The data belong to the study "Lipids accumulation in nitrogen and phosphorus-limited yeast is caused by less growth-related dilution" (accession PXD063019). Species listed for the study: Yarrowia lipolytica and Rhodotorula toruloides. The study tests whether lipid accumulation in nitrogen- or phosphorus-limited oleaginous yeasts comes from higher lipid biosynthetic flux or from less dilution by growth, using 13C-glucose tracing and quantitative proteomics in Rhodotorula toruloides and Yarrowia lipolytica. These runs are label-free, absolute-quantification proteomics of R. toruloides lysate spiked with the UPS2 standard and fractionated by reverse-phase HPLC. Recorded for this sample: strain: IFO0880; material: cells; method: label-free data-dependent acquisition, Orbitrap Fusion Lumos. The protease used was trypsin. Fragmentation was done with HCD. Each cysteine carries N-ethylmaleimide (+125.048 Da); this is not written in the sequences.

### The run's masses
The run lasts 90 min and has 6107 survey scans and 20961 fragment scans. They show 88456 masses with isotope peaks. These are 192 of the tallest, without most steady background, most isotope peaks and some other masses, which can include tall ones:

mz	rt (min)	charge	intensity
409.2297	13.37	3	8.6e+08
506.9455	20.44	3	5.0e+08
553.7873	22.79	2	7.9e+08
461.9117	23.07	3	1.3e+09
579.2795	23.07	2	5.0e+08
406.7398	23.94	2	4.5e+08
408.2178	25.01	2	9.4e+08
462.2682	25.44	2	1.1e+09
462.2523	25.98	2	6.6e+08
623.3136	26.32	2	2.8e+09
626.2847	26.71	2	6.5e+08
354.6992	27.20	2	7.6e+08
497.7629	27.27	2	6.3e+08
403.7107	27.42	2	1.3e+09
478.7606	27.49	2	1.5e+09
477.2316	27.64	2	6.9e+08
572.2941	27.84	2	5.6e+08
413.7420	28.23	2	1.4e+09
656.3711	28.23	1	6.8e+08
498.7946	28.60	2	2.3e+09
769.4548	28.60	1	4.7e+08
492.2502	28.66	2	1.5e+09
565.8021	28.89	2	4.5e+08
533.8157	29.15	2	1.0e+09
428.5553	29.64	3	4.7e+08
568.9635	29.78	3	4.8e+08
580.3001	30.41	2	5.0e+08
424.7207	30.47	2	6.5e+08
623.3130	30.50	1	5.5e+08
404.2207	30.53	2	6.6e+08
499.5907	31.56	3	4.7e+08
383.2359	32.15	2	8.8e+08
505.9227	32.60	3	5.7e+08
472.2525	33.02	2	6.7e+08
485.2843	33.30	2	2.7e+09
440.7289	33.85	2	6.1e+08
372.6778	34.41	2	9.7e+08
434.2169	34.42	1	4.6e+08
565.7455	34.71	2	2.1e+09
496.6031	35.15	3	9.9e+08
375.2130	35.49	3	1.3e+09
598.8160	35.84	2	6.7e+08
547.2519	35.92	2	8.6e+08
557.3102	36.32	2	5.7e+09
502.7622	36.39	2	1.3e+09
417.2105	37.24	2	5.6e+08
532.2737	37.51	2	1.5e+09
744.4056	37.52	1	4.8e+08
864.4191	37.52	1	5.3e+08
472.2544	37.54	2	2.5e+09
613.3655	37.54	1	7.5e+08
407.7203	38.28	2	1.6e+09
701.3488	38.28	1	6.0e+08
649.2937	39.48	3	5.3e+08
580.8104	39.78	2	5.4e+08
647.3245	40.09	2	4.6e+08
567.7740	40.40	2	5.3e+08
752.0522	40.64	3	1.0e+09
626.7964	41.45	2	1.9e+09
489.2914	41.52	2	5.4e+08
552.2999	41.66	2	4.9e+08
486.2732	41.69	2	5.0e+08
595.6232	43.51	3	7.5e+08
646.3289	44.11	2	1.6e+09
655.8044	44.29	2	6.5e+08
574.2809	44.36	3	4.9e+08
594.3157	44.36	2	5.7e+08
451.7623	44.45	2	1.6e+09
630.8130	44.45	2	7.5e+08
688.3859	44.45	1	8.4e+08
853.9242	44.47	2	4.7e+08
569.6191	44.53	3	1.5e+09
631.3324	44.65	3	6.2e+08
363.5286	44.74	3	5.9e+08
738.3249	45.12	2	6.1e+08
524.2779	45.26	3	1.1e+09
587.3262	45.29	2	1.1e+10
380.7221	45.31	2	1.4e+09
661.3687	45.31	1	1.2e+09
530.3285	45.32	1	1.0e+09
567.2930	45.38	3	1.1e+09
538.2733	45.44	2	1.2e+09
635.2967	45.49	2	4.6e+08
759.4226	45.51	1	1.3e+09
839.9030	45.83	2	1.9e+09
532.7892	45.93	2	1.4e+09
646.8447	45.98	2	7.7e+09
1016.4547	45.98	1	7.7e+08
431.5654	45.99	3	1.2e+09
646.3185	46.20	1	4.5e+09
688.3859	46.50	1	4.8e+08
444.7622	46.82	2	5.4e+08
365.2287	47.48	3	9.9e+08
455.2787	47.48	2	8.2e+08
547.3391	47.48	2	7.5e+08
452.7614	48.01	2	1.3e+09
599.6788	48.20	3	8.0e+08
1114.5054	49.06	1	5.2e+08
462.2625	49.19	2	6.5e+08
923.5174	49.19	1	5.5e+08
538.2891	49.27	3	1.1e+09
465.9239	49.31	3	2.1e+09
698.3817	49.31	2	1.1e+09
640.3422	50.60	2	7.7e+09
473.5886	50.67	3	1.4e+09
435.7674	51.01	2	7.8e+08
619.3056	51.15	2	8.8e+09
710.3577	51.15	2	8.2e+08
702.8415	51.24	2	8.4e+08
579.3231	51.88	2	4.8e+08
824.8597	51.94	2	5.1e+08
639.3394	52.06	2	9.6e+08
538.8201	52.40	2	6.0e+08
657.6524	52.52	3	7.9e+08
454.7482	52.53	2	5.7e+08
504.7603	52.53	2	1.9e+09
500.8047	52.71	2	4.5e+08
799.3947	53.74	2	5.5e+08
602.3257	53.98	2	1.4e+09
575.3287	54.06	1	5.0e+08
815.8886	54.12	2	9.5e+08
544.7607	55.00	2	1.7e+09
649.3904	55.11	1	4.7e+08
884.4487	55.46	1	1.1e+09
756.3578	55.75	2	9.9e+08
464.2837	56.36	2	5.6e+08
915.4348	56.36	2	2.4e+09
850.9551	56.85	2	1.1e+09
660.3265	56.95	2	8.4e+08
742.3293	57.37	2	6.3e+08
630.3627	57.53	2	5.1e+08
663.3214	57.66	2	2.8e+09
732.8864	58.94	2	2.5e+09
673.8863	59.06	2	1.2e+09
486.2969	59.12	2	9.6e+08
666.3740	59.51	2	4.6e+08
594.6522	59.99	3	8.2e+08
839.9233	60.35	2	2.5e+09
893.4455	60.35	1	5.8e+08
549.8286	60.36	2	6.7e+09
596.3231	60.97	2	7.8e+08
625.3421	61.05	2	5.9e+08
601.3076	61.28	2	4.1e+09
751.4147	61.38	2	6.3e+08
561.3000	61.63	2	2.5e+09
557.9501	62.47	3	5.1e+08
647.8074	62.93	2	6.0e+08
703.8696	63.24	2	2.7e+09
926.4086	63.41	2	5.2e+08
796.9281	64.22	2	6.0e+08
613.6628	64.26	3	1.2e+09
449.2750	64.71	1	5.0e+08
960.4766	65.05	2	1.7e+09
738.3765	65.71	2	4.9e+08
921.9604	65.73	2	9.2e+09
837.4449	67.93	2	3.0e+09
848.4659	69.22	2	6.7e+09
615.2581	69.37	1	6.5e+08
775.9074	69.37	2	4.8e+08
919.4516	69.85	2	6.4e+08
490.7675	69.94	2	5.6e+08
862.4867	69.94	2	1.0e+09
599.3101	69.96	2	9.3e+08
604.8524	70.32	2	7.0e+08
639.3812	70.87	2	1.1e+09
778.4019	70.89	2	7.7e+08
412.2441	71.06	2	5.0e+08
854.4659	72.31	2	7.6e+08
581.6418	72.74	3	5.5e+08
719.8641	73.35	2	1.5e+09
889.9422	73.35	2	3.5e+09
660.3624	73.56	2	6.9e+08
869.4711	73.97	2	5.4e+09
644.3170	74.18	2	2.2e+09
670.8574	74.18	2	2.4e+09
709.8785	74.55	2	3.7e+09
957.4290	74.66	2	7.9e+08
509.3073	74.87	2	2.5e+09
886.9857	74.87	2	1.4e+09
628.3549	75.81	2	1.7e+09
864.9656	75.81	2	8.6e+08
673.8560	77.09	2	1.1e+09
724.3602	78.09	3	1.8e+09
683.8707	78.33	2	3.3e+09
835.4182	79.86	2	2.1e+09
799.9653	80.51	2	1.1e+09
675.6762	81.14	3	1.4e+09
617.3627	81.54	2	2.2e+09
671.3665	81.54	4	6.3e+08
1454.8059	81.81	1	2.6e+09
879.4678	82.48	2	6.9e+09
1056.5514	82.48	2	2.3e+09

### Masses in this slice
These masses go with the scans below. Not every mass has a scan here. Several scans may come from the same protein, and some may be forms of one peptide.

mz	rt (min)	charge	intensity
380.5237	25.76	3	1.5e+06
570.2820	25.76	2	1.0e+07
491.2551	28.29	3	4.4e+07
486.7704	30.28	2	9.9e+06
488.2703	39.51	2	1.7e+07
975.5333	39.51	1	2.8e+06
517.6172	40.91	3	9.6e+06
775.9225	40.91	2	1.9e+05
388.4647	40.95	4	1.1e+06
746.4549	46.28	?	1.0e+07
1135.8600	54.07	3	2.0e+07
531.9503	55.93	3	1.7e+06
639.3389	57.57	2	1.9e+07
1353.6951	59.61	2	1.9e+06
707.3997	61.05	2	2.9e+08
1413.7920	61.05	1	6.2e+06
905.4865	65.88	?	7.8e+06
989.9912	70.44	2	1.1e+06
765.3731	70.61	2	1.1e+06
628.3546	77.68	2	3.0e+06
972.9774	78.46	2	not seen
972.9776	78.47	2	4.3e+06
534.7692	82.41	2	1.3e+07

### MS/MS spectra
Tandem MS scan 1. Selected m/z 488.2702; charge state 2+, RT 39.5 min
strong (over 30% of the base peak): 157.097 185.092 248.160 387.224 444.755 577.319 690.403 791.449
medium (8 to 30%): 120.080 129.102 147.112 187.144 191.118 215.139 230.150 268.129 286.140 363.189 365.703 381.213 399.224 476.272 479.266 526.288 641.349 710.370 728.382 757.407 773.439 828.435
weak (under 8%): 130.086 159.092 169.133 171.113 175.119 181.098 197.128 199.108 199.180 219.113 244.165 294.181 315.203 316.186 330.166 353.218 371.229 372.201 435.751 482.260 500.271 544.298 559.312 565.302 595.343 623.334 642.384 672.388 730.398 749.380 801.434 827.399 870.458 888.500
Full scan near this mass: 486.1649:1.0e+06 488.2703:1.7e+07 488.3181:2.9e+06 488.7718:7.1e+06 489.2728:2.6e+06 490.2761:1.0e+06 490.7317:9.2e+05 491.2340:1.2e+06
Interpretation: SPTLTIDTK, probability 99%
Protein: BY PROTMAP: gi|647398251|emb|CDR41975.1| RHTO0S06e08416g2_1 [Rhodosporidium toruloides] (FGENESH: predicted gene_3.517, A0A0K3CCC4)
Peak assignments:
m/z 147.112: y1
m/z 248.160: y2
m/z 363.189: y3
m/z 476.272: y4
m/z 577.319: y5
m/z 690.403: y6
m/z 791.449: y7
m/z 888.500: y8
m/z 444.755: y8^2
m/z 185.092: b2
m/z 286.140: b3
m/z 399.224: b4
m/z 500.271: b5
m/z 728.382: b7
m/z 129.102: y1-H2O
m/z 130.086: y1-NH3
m/z 230.150: y2-H2O
m/z 559.312: y5-H2O
m/z 672.388: y6-H2O
m/z 773.439: y7-H2O
m/z 387.224: y7-H2O^2
m/z 435.751: y8-H2O^2
m/z 268.129: b3-H2O
m/z 381.213: b4-H2O
m/z 482.260: b5-H2O
m/z 595.343: b6-H2O
m/z 710.370: b7-H2O
m/z 157.097: a2
m/z 371.229: a4
m/z 479.266: precursor-H2O^2
m/z 171.113: int(PT-CO)
m/z 181.098: int(PT-H2O)
m/z 187.144: int(TL-CO)
m/z 197.128: int(TL-H2O)
m/z 199.108: int(PT)
m/z 215.139: int(TL)
m/z 316.186: int(TLT)
m/z 330.166: int(TID)
m/z 641.349: int(PTLTID)

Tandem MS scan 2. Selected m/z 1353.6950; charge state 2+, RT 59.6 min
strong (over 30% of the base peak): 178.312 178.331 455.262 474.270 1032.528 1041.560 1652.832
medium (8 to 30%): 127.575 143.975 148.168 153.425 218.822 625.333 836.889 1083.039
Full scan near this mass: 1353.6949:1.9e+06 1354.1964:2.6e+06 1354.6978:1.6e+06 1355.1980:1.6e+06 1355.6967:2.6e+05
Interpretation: ALQAASTPGVSAPGSNAGGAPTLGQAPVMK, probability 60%; alternatively anything else, probability 40%
Protein: BY PROTMAP: gi|647398251|emb|CDR41975.1| RHTO0S06e08416g2_1 [Rhodosporidium toruloides] (FGENESH: predicted gene_3.517, A0A0K3CCC4), if the peptide is right
Peak assignments:
m/z 474.270: y4
m/z 1041.560: y10
m/z 1652.832: y18
m/z 1032.528: y23^2
m/z 1083.039: y24^2
m/z 455.262: b5
m/z 625.333: b7-H2O

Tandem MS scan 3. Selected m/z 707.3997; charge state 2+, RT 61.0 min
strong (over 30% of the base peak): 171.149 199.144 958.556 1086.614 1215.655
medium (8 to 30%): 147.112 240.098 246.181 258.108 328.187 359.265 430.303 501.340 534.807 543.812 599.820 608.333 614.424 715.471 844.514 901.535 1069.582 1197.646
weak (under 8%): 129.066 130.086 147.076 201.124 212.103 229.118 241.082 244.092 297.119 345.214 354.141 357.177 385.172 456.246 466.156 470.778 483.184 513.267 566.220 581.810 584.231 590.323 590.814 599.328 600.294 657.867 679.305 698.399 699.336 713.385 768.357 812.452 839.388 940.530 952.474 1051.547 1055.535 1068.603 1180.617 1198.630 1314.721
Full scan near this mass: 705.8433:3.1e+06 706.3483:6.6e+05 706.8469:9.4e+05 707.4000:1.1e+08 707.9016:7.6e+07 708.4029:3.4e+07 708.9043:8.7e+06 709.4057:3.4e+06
Interpretation: VVEQGGETLAALVK, probability 99%
Protein: malate dehydrogenase (FGENESH: predicted gene_15.109, A0A0K3CQJ5)
Peak assignments:
m/z 147.112: y1
m/z 246.181: y2
m/z 359.265: y3
m/z 430.303: y4
m/z 501.340: y5
m/z 614.424: y6
m/z 715.471: y7
m/z 844.514: y8
m/z 901.535: y9
m/z 958.556: y10
m/z 1086.614: y11
m/z 543.812: y11^2
m/z 1215.655: y12
m/z 608.333: y12^2
m/z 1314.721: y13
m/z 657.867: y13^2
m/z 199.144: b2
m/z 328.187: b3
m/z 456.246: b4
m/z 513.267: b5
m/z 699.336: b7
m/z 1055.535: b11
m/z 130.086: y1-NH3
m/z 470.778: y10-H2O^2
m/z 1068.603: y11-H2O
m/z 1069.582: y11-NH3
m/z 534.807: y11-H2O^2
m/z 1197.646: y12-H2O
m/z 1198.630: y12-NH3
m/z 599.328: y12-H2O^2
m/z 599.820: y12-NH3^2
m/z 171.149: a2
m/z 698.399: precursor-H2O^2
m/z 201.124: int(VE-CO)
m/z 229.118: int(VE)
m/z 240.098: int(EQ-H2O)
m/z 244.092: int(GGE)
m/z 258.108: int(EQ)
m/z 357.177: int(VEQ)

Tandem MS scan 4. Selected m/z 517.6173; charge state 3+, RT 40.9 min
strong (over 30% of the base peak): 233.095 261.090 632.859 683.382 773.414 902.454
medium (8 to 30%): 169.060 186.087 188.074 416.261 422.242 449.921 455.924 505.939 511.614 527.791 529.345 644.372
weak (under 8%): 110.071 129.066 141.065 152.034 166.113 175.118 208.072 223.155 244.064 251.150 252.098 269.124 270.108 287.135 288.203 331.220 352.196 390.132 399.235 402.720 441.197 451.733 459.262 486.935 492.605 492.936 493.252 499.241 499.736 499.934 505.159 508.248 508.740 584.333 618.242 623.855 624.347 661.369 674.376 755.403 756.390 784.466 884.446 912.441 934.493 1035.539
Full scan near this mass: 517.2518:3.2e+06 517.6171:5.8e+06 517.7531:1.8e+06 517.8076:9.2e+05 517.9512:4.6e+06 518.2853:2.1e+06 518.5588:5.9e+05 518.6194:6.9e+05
Interpretation: GQTPLHLASSLDRR, probability 99%
Protein: BY PROTMAP: gi|647398251|emb|CDR41975.1| RHTO0S06e08416g2_1 [Rhodosporidium toruloides] (FGENESH: predicted gene_3.517, A0A0K3CCC4)
Peak assignments:
m/z 175.118: y1
m/z 331.220: y2
m/z 166.113: y2^2
m/z 402.720: y7^2
m/z 459.262: y8^2
m/z 527.791: y9^2
m/z 584.333: y10^2
m/z 632.859: y11^2
m/z 422.242: y11^3
m/z 683.382: y12^2
m/z 455.924: y12^3
m/z 186.087: b2
m/z 287.135: b3
m/z 623.855: y11-H2O^2
m/z 624.347: y11-NH3^2
m/z 674.376: y12-H2O^2
m/z 169.060: b2-NH3
m/z 269.124: b3-H2O
m/z 270.108: b3-NH3
m/z 511.614: precursor-H2O^3
m/z 110.071: imm(H)

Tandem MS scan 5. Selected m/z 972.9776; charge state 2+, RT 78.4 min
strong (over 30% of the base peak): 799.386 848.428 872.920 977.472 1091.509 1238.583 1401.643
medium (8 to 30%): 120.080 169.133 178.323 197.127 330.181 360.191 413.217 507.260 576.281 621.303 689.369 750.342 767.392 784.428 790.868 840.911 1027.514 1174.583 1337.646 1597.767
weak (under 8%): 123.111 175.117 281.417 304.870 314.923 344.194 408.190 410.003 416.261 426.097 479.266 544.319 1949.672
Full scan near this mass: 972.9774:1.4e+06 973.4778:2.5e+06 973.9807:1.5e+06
Interpretation: ISFPVYFNEPTSM(+15.99)LQR, probability 99%
Protein: BY PROTMAP: gi|647398251|emb|CDR41975.1| RHTO0S06e08416g2_1 [Rhodosporidium toruloides] (FGENESH: predicted gene_3.517, A0A0K3CCC4)
Peak assignments:
m/z 175.117: y1
m/z 416.261: y3
m/z 848.428: y7
m/z 977.472: y8
m/z 1091.509: y9
m/z 1238.583: y10
m/z 1401.643: y11
m/z 1597.767: y13
m/z 799.386: y13^2
m/z 872.920: y14^2
m/z 784.428: y7-CH4SO
m/z 1027.514: y9-CH4SO
m/z 1174.583: y10-CH4SO
m/z 1337.646: y11-CH4SO
m/z 767.392: y13-CH4SO^2
m/z 790.868: y13-NH3^2
m/z 330.181: b3-H2O
m/z 689.369: b6-H2O
m/z 169.133: int(PV-CO)
m/z 197.127: int(PV)
m/z 344.194: int(FPV)
m/z 360.191: int(PVY)
m/z 507.260: int(FPVY)
m/z 621.303: int(PVYFN)
m/z 750.342: int(PVYFNE)
m/z 120.080: imm(F)

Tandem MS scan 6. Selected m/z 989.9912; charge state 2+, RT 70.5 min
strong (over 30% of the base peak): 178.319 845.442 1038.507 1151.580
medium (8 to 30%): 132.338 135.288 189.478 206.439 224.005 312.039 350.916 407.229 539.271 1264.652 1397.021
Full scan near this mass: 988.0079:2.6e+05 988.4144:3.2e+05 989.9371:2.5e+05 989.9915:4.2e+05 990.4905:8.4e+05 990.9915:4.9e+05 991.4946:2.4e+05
Interpretation: MSAPAQELISNTDLTPYK, probability 60%; alternatively anything else, probability 40%
Protein: BY PROTMAP: gi|647398251|emb|CDR41975.1| RHTO0S06e08416g2_1 [Rhodosporidium toruloides] (FGENESH: predicted gene_3.517, A0A0K3CCC4), if the peptide is right
Peak assignments:
m/z 407.229: y3
m/z 1038.507: y9
m/z 1151.580: y10
m/z 845.442: y15^2

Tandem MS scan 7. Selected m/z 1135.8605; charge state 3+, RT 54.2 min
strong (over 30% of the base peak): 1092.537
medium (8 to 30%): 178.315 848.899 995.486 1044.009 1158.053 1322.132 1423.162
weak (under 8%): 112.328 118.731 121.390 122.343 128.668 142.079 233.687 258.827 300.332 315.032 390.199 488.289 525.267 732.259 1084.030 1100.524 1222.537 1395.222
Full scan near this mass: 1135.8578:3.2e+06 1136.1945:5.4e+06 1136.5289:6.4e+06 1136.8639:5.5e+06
Interpretation: SVSSTVSDAEQMPPPPVPSHSSTPDAQLADDQK, probability 90%
Protein: BY PROTMAP: gi|647398251|emb|CDR41975.1| RHTO0S06e08416g2_1 [Rhodosporidium toruloides] (FGENESH: predicted gene_3.517, A0A0K3CCC4)
Peak assignments:
m/z 390.199: y3
m/z 1100.524: y10
m/z 848.899: y16^2
m/z 995.486: y19^2
m/z 1044.009: y20^2
m/z 1092.537: y21^2
m/z 1158.053: y22^2
m/z 1322.132: y25^2
m/z 1423.162: y27^2
m/z 1222.537: b12
m/z 1084.030: y21-NH3^2
m/z 488.289: int(PPPPV)
m/z 525.267: int(PDAQL)

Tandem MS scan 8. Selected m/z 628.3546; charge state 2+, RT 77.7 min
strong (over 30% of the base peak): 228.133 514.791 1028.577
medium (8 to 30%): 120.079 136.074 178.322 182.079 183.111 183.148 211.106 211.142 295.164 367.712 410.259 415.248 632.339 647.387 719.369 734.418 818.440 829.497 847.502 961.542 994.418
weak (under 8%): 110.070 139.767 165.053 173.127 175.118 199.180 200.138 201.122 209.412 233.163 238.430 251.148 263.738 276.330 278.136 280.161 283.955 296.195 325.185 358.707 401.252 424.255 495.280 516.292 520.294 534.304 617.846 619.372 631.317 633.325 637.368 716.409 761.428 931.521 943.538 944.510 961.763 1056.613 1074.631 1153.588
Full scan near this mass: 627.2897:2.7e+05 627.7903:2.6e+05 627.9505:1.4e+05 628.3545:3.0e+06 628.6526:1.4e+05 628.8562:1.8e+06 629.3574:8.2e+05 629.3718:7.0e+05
Interpretation: LNPLVSHLSLY, probability 99%
Protein: malate dehydrogenase (FGENESH: predicted gene_15.109, A0A0K3CQJ5)
Peak assignments:
m/z 182.079: y1
m/z 295.164: y2
m/z 495.280: y4
m/z 632.339: y5
m/z 719.369: y6
m/z 818.440: y7
m/z 931.521: y8
m/z 1028.577: y9
m/z 514.791: y9^2
m/z 228.133: b2
m/z 325.185: b3
m/z 761.428: b7
m/z 961.542: b9
m/z 1074.631: b10
m/z 211.106: b2-NH3
m/z 943.538: b9-H2O
m/z 944.510: b9-NH3
m/z 1056.613: b10-H2O
m/z 200.138: a2
m/z 173.127: int(LS-CO)
m/z 183.111: int(LS-H2O)
m/z 183.148: int(PL-CO)
m/z 201.122: int(LS)
m/z 211.142: int(PL)
m/z 251.148: int(HL)
m/z 424.255: int(NPLV)
m/z 534.304: int(PLVSH)
m/z 647.387: int(PLVSHL)
m/z 110.070: imm(H)
m/z 136.074: imm(Y)

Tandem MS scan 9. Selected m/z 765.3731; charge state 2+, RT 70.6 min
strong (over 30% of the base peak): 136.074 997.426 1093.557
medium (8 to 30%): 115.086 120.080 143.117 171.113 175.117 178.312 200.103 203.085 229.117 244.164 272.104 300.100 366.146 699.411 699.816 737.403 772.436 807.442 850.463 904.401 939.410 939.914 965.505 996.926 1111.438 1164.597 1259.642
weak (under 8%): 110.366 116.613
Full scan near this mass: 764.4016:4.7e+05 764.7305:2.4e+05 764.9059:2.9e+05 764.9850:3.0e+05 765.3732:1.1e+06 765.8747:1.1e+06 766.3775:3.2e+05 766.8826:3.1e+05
Interpretation: MAYAGADFTNSLLR, probability 90%
Protein: malate dehydrogenase (FGENESH: predicted gene_15.109, A0A0K3CQJ5)
Peak assignments:
m/z 175.117: y1
m/z 850.463: y7
m/z 965.505: y8
m/z 1093.557: y10
m/z 1164.597: y11
m/z 203.085: b2
m/z 366.146: b3
m/z 1111.438: b11-H2O
m/z 200.103: int(AGA)
m/z 120.080: imm(F)
m/z 136.074: imm(Y)

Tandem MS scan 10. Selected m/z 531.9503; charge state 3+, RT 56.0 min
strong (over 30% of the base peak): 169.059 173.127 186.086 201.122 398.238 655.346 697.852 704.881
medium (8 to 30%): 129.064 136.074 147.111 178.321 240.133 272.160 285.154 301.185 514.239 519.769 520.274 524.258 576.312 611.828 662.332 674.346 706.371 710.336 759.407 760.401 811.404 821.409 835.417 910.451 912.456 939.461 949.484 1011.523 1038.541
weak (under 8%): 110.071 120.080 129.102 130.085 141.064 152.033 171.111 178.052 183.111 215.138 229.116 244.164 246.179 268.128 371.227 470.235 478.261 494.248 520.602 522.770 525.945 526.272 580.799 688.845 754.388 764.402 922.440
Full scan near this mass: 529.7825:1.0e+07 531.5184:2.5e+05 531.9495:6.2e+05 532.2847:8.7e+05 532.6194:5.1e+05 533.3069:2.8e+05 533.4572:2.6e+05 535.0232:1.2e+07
Interpretation: GQVSALVQHFEPPGK, probability 99%
Protein: malate dehydrogenase (FGENESH: predicted gene_15.109, A0A0K3CQJ5)
Peak assignments:
m/z 147.111: y1
m/z 301.185: y3
m/z 398.238: y4
m/z 674.346: y6
m/z 811.404: y7
m/z 939.461: y8
m/z 470.235: y8^2
m/z 1038.541: y9
m/z 519.769: y9^2
m/z 576.312: y10^2
m/z 611.828: y11^2
m/z 655.346: y12^2
m/z 704.881: y13^2
m/z 186.086: b2
m/z 285.154: b3
m/z 129.102: y1-H2O
m/z 130.085: y1-NH3
m/z 922.440: y8-NH3
m/z 760.401: y14-NH3^2
m/z 169.059: b2-NH3
m/z 268.128: b3-NH3
m/z 525.945: precursor-H2O^3
m/z 526.272: precursor-NH3^3
m/z 272.160: int(SAL)
m/z 371.227: int(VSAL)
m/z 110.071: imm(H)
m/z 120.080: imm(F)
m/z 520.274: y9^2 isotope

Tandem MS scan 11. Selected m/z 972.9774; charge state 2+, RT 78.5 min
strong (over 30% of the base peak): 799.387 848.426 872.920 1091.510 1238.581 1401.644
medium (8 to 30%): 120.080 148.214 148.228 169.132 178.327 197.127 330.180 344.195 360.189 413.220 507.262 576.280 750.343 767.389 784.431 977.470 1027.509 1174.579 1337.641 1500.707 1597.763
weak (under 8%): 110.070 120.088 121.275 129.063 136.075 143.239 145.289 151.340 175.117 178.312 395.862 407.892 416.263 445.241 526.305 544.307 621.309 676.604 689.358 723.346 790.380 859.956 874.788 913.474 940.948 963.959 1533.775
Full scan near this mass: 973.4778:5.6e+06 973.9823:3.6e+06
Same precursor as scan 5 and at about the same time. Shared peaks include that scan's y7, y8, y9, y10, y11, y13, y13^2 and y14^2.
Interpretation: ISFPVYFNEPTSM(+15.99)LQR, probability 99%
Protein: BY PROTMAP: gi|647398251|emb|CDR41975.1| RHTO0S06e08416g2_1 [Rhodosporidium toruloides] (FGENESH: predicted gene_3.517, A0A0K3CCC4)
Peak assignments:
m/z 175.117: y1
m/z 416.263: y3
m/z 848.426: y7
m/z 977.470: y8
m/z 1091.510: y9
m/z 1238.581: y10
m/z 1401.644: y11
m/z 1500.707: y12
m/z 1597.763: y13
m/z 799.387: y13^2
m/z 872.920: y14^2
m/z 445.241: b4
m/z 544.307: b5
m/z 784.431: y7-CH4SO
m/z 913.474: y8-CH4SO
m/z 1027.509: y9-CH4SO
m/z 1174.579: y10-CH4SO
m/z 1337.641: y11-CH4SO
m/z 767.389: y13-CH4SO^2
m/z 790.380: y13-H2O^2
m/z 330.180: b3-H2O
m/z 526.305: b5-H2O
m/z 689.358: b6-H2O
m/z 169.132: int(PV-CO)
m/z 197.127: int(PV)
m/z 344.195: int(FPV)
m/z 360.189: int(PVY)
m/z 507.262: int(FPVY)
m/z 750.343: int(PVYFNE)
m/z 120.080: imm(F)
m/z 136.075: imm(Y)

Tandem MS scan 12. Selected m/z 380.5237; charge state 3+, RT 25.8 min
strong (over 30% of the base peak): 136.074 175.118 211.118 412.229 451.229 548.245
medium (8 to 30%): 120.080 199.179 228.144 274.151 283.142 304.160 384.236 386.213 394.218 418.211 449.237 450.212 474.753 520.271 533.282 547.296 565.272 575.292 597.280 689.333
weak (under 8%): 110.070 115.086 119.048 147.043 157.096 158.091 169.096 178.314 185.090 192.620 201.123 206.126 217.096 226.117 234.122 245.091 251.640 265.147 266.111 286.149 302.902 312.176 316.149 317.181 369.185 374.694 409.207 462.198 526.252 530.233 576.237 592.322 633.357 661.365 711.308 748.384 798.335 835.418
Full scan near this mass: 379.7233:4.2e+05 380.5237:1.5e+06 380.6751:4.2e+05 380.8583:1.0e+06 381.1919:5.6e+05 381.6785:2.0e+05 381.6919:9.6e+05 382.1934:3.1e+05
Interpretation: ARPSYNFER, probability 99%
Protein: malate dehydrogenase (FGENESH: predicted gene_15.109, A0A0K3CQJ5)
Peak assignments:
m/z 175.118: y1
m/z 304.160: y2
m/z 451.229: y3
m/z 226.117: y3^2
m/z 565.272: y4
m/z 283.142: y4^2
m/z 228.144: b2
m/z 412.229: b4
m/z 575.292: b5
m/z 689.333: b6
m/z 158.091: y1-NH3
m/z 286.149: y2-H2O
m/z 548.245: y4-NH3
m/z 711.308: y5-NH3
m/z 798.335: y6-NH3
m/z 526.252: y8-NH3^2
m/z 211.118: b2-NH3
m/z 394.218: b4-H2O
m/z 384.236: a4
m/z 547.296: a5
m/z 157.096: int(PS-CO)
m/z 185.090: int(PS)
m/z 462.198: int(PSYN)
m/z 120.080: imm(F)
m/z 136.074: imm(Y)

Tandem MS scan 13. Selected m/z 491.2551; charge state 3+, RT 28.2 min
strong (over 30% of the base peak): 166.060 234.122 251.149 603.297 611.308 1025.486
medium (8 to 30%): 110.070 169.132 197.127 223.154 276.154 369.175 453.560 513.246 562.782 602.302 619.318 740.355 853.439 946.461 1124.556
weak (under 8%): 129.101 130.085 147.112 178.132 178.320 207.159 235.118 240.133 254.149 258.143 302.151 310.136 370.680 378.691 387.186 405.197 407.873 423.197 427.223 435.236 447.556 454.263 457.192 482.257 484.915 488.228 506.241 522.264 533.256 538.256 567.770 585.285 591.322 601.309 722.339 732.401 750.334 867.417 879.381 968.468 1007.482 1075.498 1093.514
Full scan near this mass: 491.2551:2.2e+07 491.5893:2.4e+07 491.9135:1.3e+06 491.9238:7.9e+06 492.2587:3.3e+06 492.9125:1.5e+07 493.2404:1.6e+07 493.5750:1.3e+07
Interpretation: IHPVGDLHPTEQ(+0.98)K, probability 99%
Protein: malate dehydrogenase (FGENESH: predicted gene_15.109, A0A0K3CQJ5)
Peak assignments:
m/z 147.112: y1
m/z 276.154: y2
m/z 405.197: y3
m/z 506.241: y4
m/z 603.297: y5
m/z 302.151: y5^2
m/z 740.355: y6
m/z 370.680: y6^2
m/z 853.439: y7
m/z 427.223: y7^2
m/z 968.468: y8
m/z 1025.486: y9
m/z 513.246: y9^2
m/z 1124.556: y10
m/z 562.782: y10^2
m/z 611.308: y11^2
m/z 407.873: y11^3
m/z 453.560: y12^3
m/z 251.149: b2
m/z 619.318: b6
m/z 732.401: b7
m/z 435.236: b8^2
m/z 129.101: y1-H2O
m/z 130.085: y1-NH3
m/z 258.143: y2-H2O
m/z 387.186: y3-H2O
m/z 585.285: y5-H2O
m/z 722.339: y6-H2O
m/z 1007.482: y9-H2O
m/z 602.302: y11-H2O^2
m/z 601.309: b6-H2O
m/z 223.154: a2
m/z 591.322: a6
m/z 169.132: int(PV-CO)
m/z 197.127: int(PV)
m/z 235.118: int(HP)
m/z 254.149: int(PVG)
m/z 369.175: int(PVGD)
m/z 423.197: int(GDLH)
m/z 457.192: int(PTEQ(+0.98))
m/z 482.257: int(PVGDL)
m/z 110.070: imm(H)

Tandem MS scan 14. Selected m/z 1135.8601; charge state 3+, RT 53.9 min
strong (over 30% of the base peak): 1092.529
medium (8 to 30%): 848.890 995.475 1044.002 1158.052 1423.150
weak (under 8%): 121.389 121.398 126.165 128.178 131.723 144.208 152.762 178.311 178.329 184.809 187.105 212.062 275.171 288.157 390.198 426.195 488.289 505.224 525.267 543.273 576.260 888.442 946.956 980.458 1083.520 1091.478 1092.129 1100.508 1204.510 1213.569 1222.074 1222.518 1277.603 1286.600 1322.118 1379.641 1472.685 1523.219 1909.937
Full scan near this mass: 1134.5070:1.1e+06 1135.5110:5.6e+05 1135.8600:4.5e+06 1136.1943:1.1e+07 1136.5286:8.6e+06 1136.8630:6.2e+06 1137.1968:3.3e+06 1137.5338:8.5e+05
Same precursor as scan 7 and at about the same time. Recurring here: that scan's y10, y16^2, y19^2, y20^2, y21^2, y22^2, y25^2 and y27^2.
Interpretation: SVSSTVSDAEQMPPPPVPSHSSTPDAQLADDQK, probability 99%
Protein: BY PROTMAP: gi|647398251|emb|CDR41975.1| RHTO0S06e08416g2_1 [Rhodosporidium toruloides] (FGENESH: predicted gene_3.517, A0A0K3CCC4)
Peak assignments:
m/z 275.171: y2
m/z 390.198: y3
m/z 505.224: y4
m/z 576.260: y5
m/z 888.442: y8
m/z 1100.508: y10
m/z 848.890: y16^2
m/z 946.956: y18^2
m/z 995.475: y19^2
m/z 1044.002: y20^2
m/z 1092.529: y21^2
m/z 1158.052: y22^2
m/z 1222.074: y23^2
m/z 1286.600: y24^2
m/z 1322.118: y25^2
m/z 1379.641: y26^2
m/z 1423.150: y27^2
m/z 1472.685: y28^2
m/z 1523.219: y29^2
m/z 187.105: b2
m/z 1091.478: b11
m/z 1222.518: b12
m/z 1083.520: y21-H2O^2
m/z 1213.569: y23-NH3^2
m/z 1277.603: y24-H2O^2
m/z 543.273: b6-H2O
m/z 1204.510: b12-H2O
m/z 288.157: int(STV)
m/z 488.289: int(PPPPV)
m/z 525.267: int(PDAQL)

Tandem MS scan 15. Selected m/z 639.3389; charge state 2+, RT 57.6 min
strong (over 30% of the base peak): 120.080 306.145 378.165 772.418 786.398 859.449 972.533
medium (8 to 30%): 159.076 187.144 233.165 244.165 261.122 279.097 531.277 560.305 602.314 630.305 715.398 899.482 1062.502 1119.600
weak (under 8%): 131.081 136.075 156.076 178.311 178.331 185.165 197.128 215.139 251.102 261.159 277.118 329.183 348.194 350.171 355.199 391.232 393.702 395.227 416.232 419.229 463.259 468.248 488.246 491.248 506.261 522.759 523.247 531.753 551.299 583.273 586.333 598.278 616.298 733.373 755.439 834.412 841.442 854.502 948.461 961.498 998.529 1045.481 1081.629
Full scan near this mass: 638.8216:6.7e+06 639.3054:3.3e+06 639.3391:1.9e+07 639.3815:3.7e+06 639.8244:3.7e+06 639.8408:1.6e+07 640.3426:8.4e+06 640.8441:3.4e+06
Interpretation: SAFLSGIAGTEPK, probability 99%
Protein: malate dehydrogenase (FGENESH: predicted gene_15.109, A0A0K3CQJ5)
Peak assignments:
m/z 244.165: y2
m/z 531.277: y5
m/z 602.314: y6
m/z 715.398: y7
m/z 772.418: y8
m/z 859.449: y9
m/z 972.533: y10
m/z 1119.600: y11
m/z 560.305: y11^2
m/z 159.076: b2
m/z 306.145: b3
m/z 419.229: b4
m/z 506.261: b5
m/z 355.199: y3-H2O
m/z 841.442: y9-H2O
m/z 551.299: y11-H2O^2
m/z 488.246: b5-H2O
m/z 131.081: a2
m/z 391.232: a4
m/z 233.165: int(FL-CO)
m/z 261.159: int(FL)
m/z 329.183: int(SGIA)
m/z 348.194: int(FLS)
m/z 120.080: imm(F)

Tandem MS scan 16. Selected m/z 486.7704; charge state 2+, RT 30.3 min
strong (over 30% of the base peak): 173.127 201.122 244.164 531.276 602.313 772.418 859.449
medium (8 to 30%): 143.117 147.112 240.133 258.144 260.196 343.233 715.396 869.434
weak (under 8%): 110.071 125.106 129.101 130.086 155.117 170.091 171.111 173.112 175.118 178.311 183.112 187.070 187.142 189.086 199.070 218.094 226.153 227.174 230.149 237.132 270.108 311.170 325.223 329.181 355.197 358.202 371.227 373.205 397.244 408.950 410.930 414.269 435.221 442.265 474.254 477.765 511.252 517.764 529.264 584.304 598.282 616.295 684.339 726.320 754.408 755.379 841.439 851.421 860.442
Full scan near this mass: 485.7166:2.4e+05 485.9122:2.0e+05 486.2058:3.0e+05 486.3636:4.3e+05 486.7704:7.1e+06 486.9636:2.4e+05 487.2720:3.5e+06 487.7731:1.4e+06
Compared with scan 15, the neutral mass is about 305.14 Da lighter. The peaks in common include scan 15's y2, y5, y6, y7, y8 and y9. Shifted by that mass: scan 15's b5 to 201.122 (b2 here).
Interpretation: LSGIAGTEPK, probability 99%
Protein: malate dehydrogenase (FGENESH: predicted gene_15.109, A0A0K3CQJ5)
Peak assignments:
m/z 147.112: y1
m/z 244.164: y2
m/z 373.205: y3
m/z 474.254: y4
m/z 531.276: y5
m/z 602.313: y6
m/z 715.396: y7
m/z 358.202: y7^2
m/z 772.418: y8
m/z 859.449: y9
m/z 201.122: b2
m/z 258.144: b3
m/z 371.227: b4
m/z 442.265: b5
m/z 129.101: y1-H2O
m/z 130.086: y1-NH3
m/z 226.153: y2-H2O
m/z 355.197: y3-H2O
m/z 584.304: y6-H2O
m/z 754.408: y8-H2O
m/z 841.439: y9-H2O
m/z 183.112: b2-H2O
m/z 240.133: b3-H2O
m/z 173.127: a2
m/z 230.149: a3
m/z 343.233: a4
m/z 414.269: a5
m/z 477.765: precursor-H2O^2
m/z 143.117: int(GI-CO)
m/z 171.111: int(GI)
m/z 329.181: int(SGIA)

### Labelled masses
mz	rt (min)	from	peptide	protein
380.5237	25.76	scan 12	ARPSYNFER	malate dehydrogenase (A0A0K3CQJ5)
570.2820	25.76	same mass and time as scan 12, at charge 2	ARPSYNFER	malate dehydrogenase (A0A0K3CQJ5)
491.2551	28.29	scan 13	IHPVGDLHPTEQ(+0.98)K	malate dehydrogenase (A0A0K3CQJ5)
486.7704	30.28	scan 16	LSGIAGTEPK	malate dehydrogenase (A0A0K3CQJ5)
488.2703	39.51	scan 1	SPTLTIDTK	BY PROTMAP: gi|647398251|emb|CDR41975.1| RHTO0S06e08416g2_1 [Rhodosporidium toruloides] (A0A0K3CCC4)
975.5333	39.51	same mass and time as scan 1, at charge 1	SPTLTIDTK	BY PROTMAP: gi|647398251|emb|CDR41975.1| RHTO0S06e08416g2_1 [Rhodosporidium toruloides] (A0A0K3CCC4)
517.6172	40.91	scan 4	GQTPLHLASSLDRR	BY PROTMAP: gi|647398251|emb|CDR41975.1| RHTO0S06e08416g2_1 [Rhodosporidium toruloides] (A0A0K3CCC4)
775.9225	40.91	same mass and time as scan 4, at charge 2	GQTPLHLASSLDRR	BY PROTMAP: gi|647398251|emb|CDR41975.1| RHTO0S06e08416g2_1 [Rhodosporidium toruloides] (A0A0K3CCC4)
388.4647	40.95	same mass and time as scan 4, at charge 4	GQTPLHLASSLDRR	BY PROTMAP: gi|647398251|emb|CDR41975.1| RHTO0S06e08416g2_1 [Rhodosporidium toruloides] (A0A0K3CCC4)
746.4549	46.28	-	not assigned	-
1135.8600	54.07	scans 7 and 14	SVSSTVSDAEQMPPPPVPSHSSTPDAQLADDQK	BY PROTMAP: gi|647398251|emb|CDR41975.1| RHTO0S06e08416g2_1 [Rhodosporidium toruloides] (A0A0K3CCC4)
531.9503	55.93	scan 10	GQVSALVQHFEPPGK	malate dehydrogenase (A0A0K3CQJ5)
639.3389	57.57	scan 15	SAFLSGIAGTEPK	malate dehydrogenase (A0A0K3CQJ5)
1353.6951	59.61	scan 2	ALQAASTPGVSAPGSNAGGAPTLGQAPVMK (uncertain)	BY PROTMAP: gi|647398251|emb|CDR41975.1| RHTO0S06e08416g2_1 [Rhodosporidium toruloides] (A0A0K3CCC4), if the peptide is right
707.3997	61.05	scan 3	VVEQGGETLAALVK	malate dehydrogenase (A0A0K3CQJ5)
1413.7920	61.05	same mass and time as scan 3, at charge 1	VVEQGGETLAALVK	malate dehydrogenase (A0A0K3CQJ5)
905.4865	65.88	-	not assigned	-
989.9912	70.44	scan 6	MSAPAQELISNTDLTPYK (uncertain)	BY PROTMAP: gi|647398251|emb|CDR41975.1| RHTO0S06e08416g2_1 [Rhodosporidium toruloides] (A0A0K3CCC4), if the peptide is right
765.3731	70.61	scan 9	MAYAGADFTNSLLR	malate dehydrogenase (A0A0K3CQJ5)
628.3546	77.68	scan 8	LNPLVSHLSLY	malate dehydrogenase (A0A0K3CQJ5)
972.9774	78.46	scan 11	ISFPVYFNEPTSM(+15.99)LQR	BY PROTMAP: gi|647398251|emb|CDR41975.1| RHTO0S06e08416g2_1 [Rhodosporidium toruloides] (A0A0K3CCC4)
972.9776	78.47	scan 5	ISFPVYFNEPTSM(+15.99)LQR	BY PROTMAP: gi|647398251|emb|CDR41975.1| RHTO0S06e08416g2_1 [Rhodosporidium toruloides] (A0A0K3CCC4)
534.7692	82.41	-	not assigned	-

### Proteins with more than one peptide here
- Scans 1, 4, 5, 7, 11 and 14: 4 peptides of BY PROTMAP: gi|647398251|emb|CDR41975.1| RHTO0S06e08416g2_1 [Rhodosporidium toruloides] (FGENESH: predicted gene_3.517, A0A0K3CCC4). These scans cover residues 19-51, 134-147, 688-696 and 833-848 of its 1237 residues. Scans 2 and 6 may belong here too.
- Scans 3, 8, 9, 10, 12, 13, 15 and 16: 8 peptides of malate dehydrogenase (FGENESH: predicted gene_15.109, A0A0K3CQJ5). These scans cover residues 384-392, 625-639, 2130-2140, 2263-2275, 2303-2316, 2339-2352 and 2394-2406 of its 2428 residues.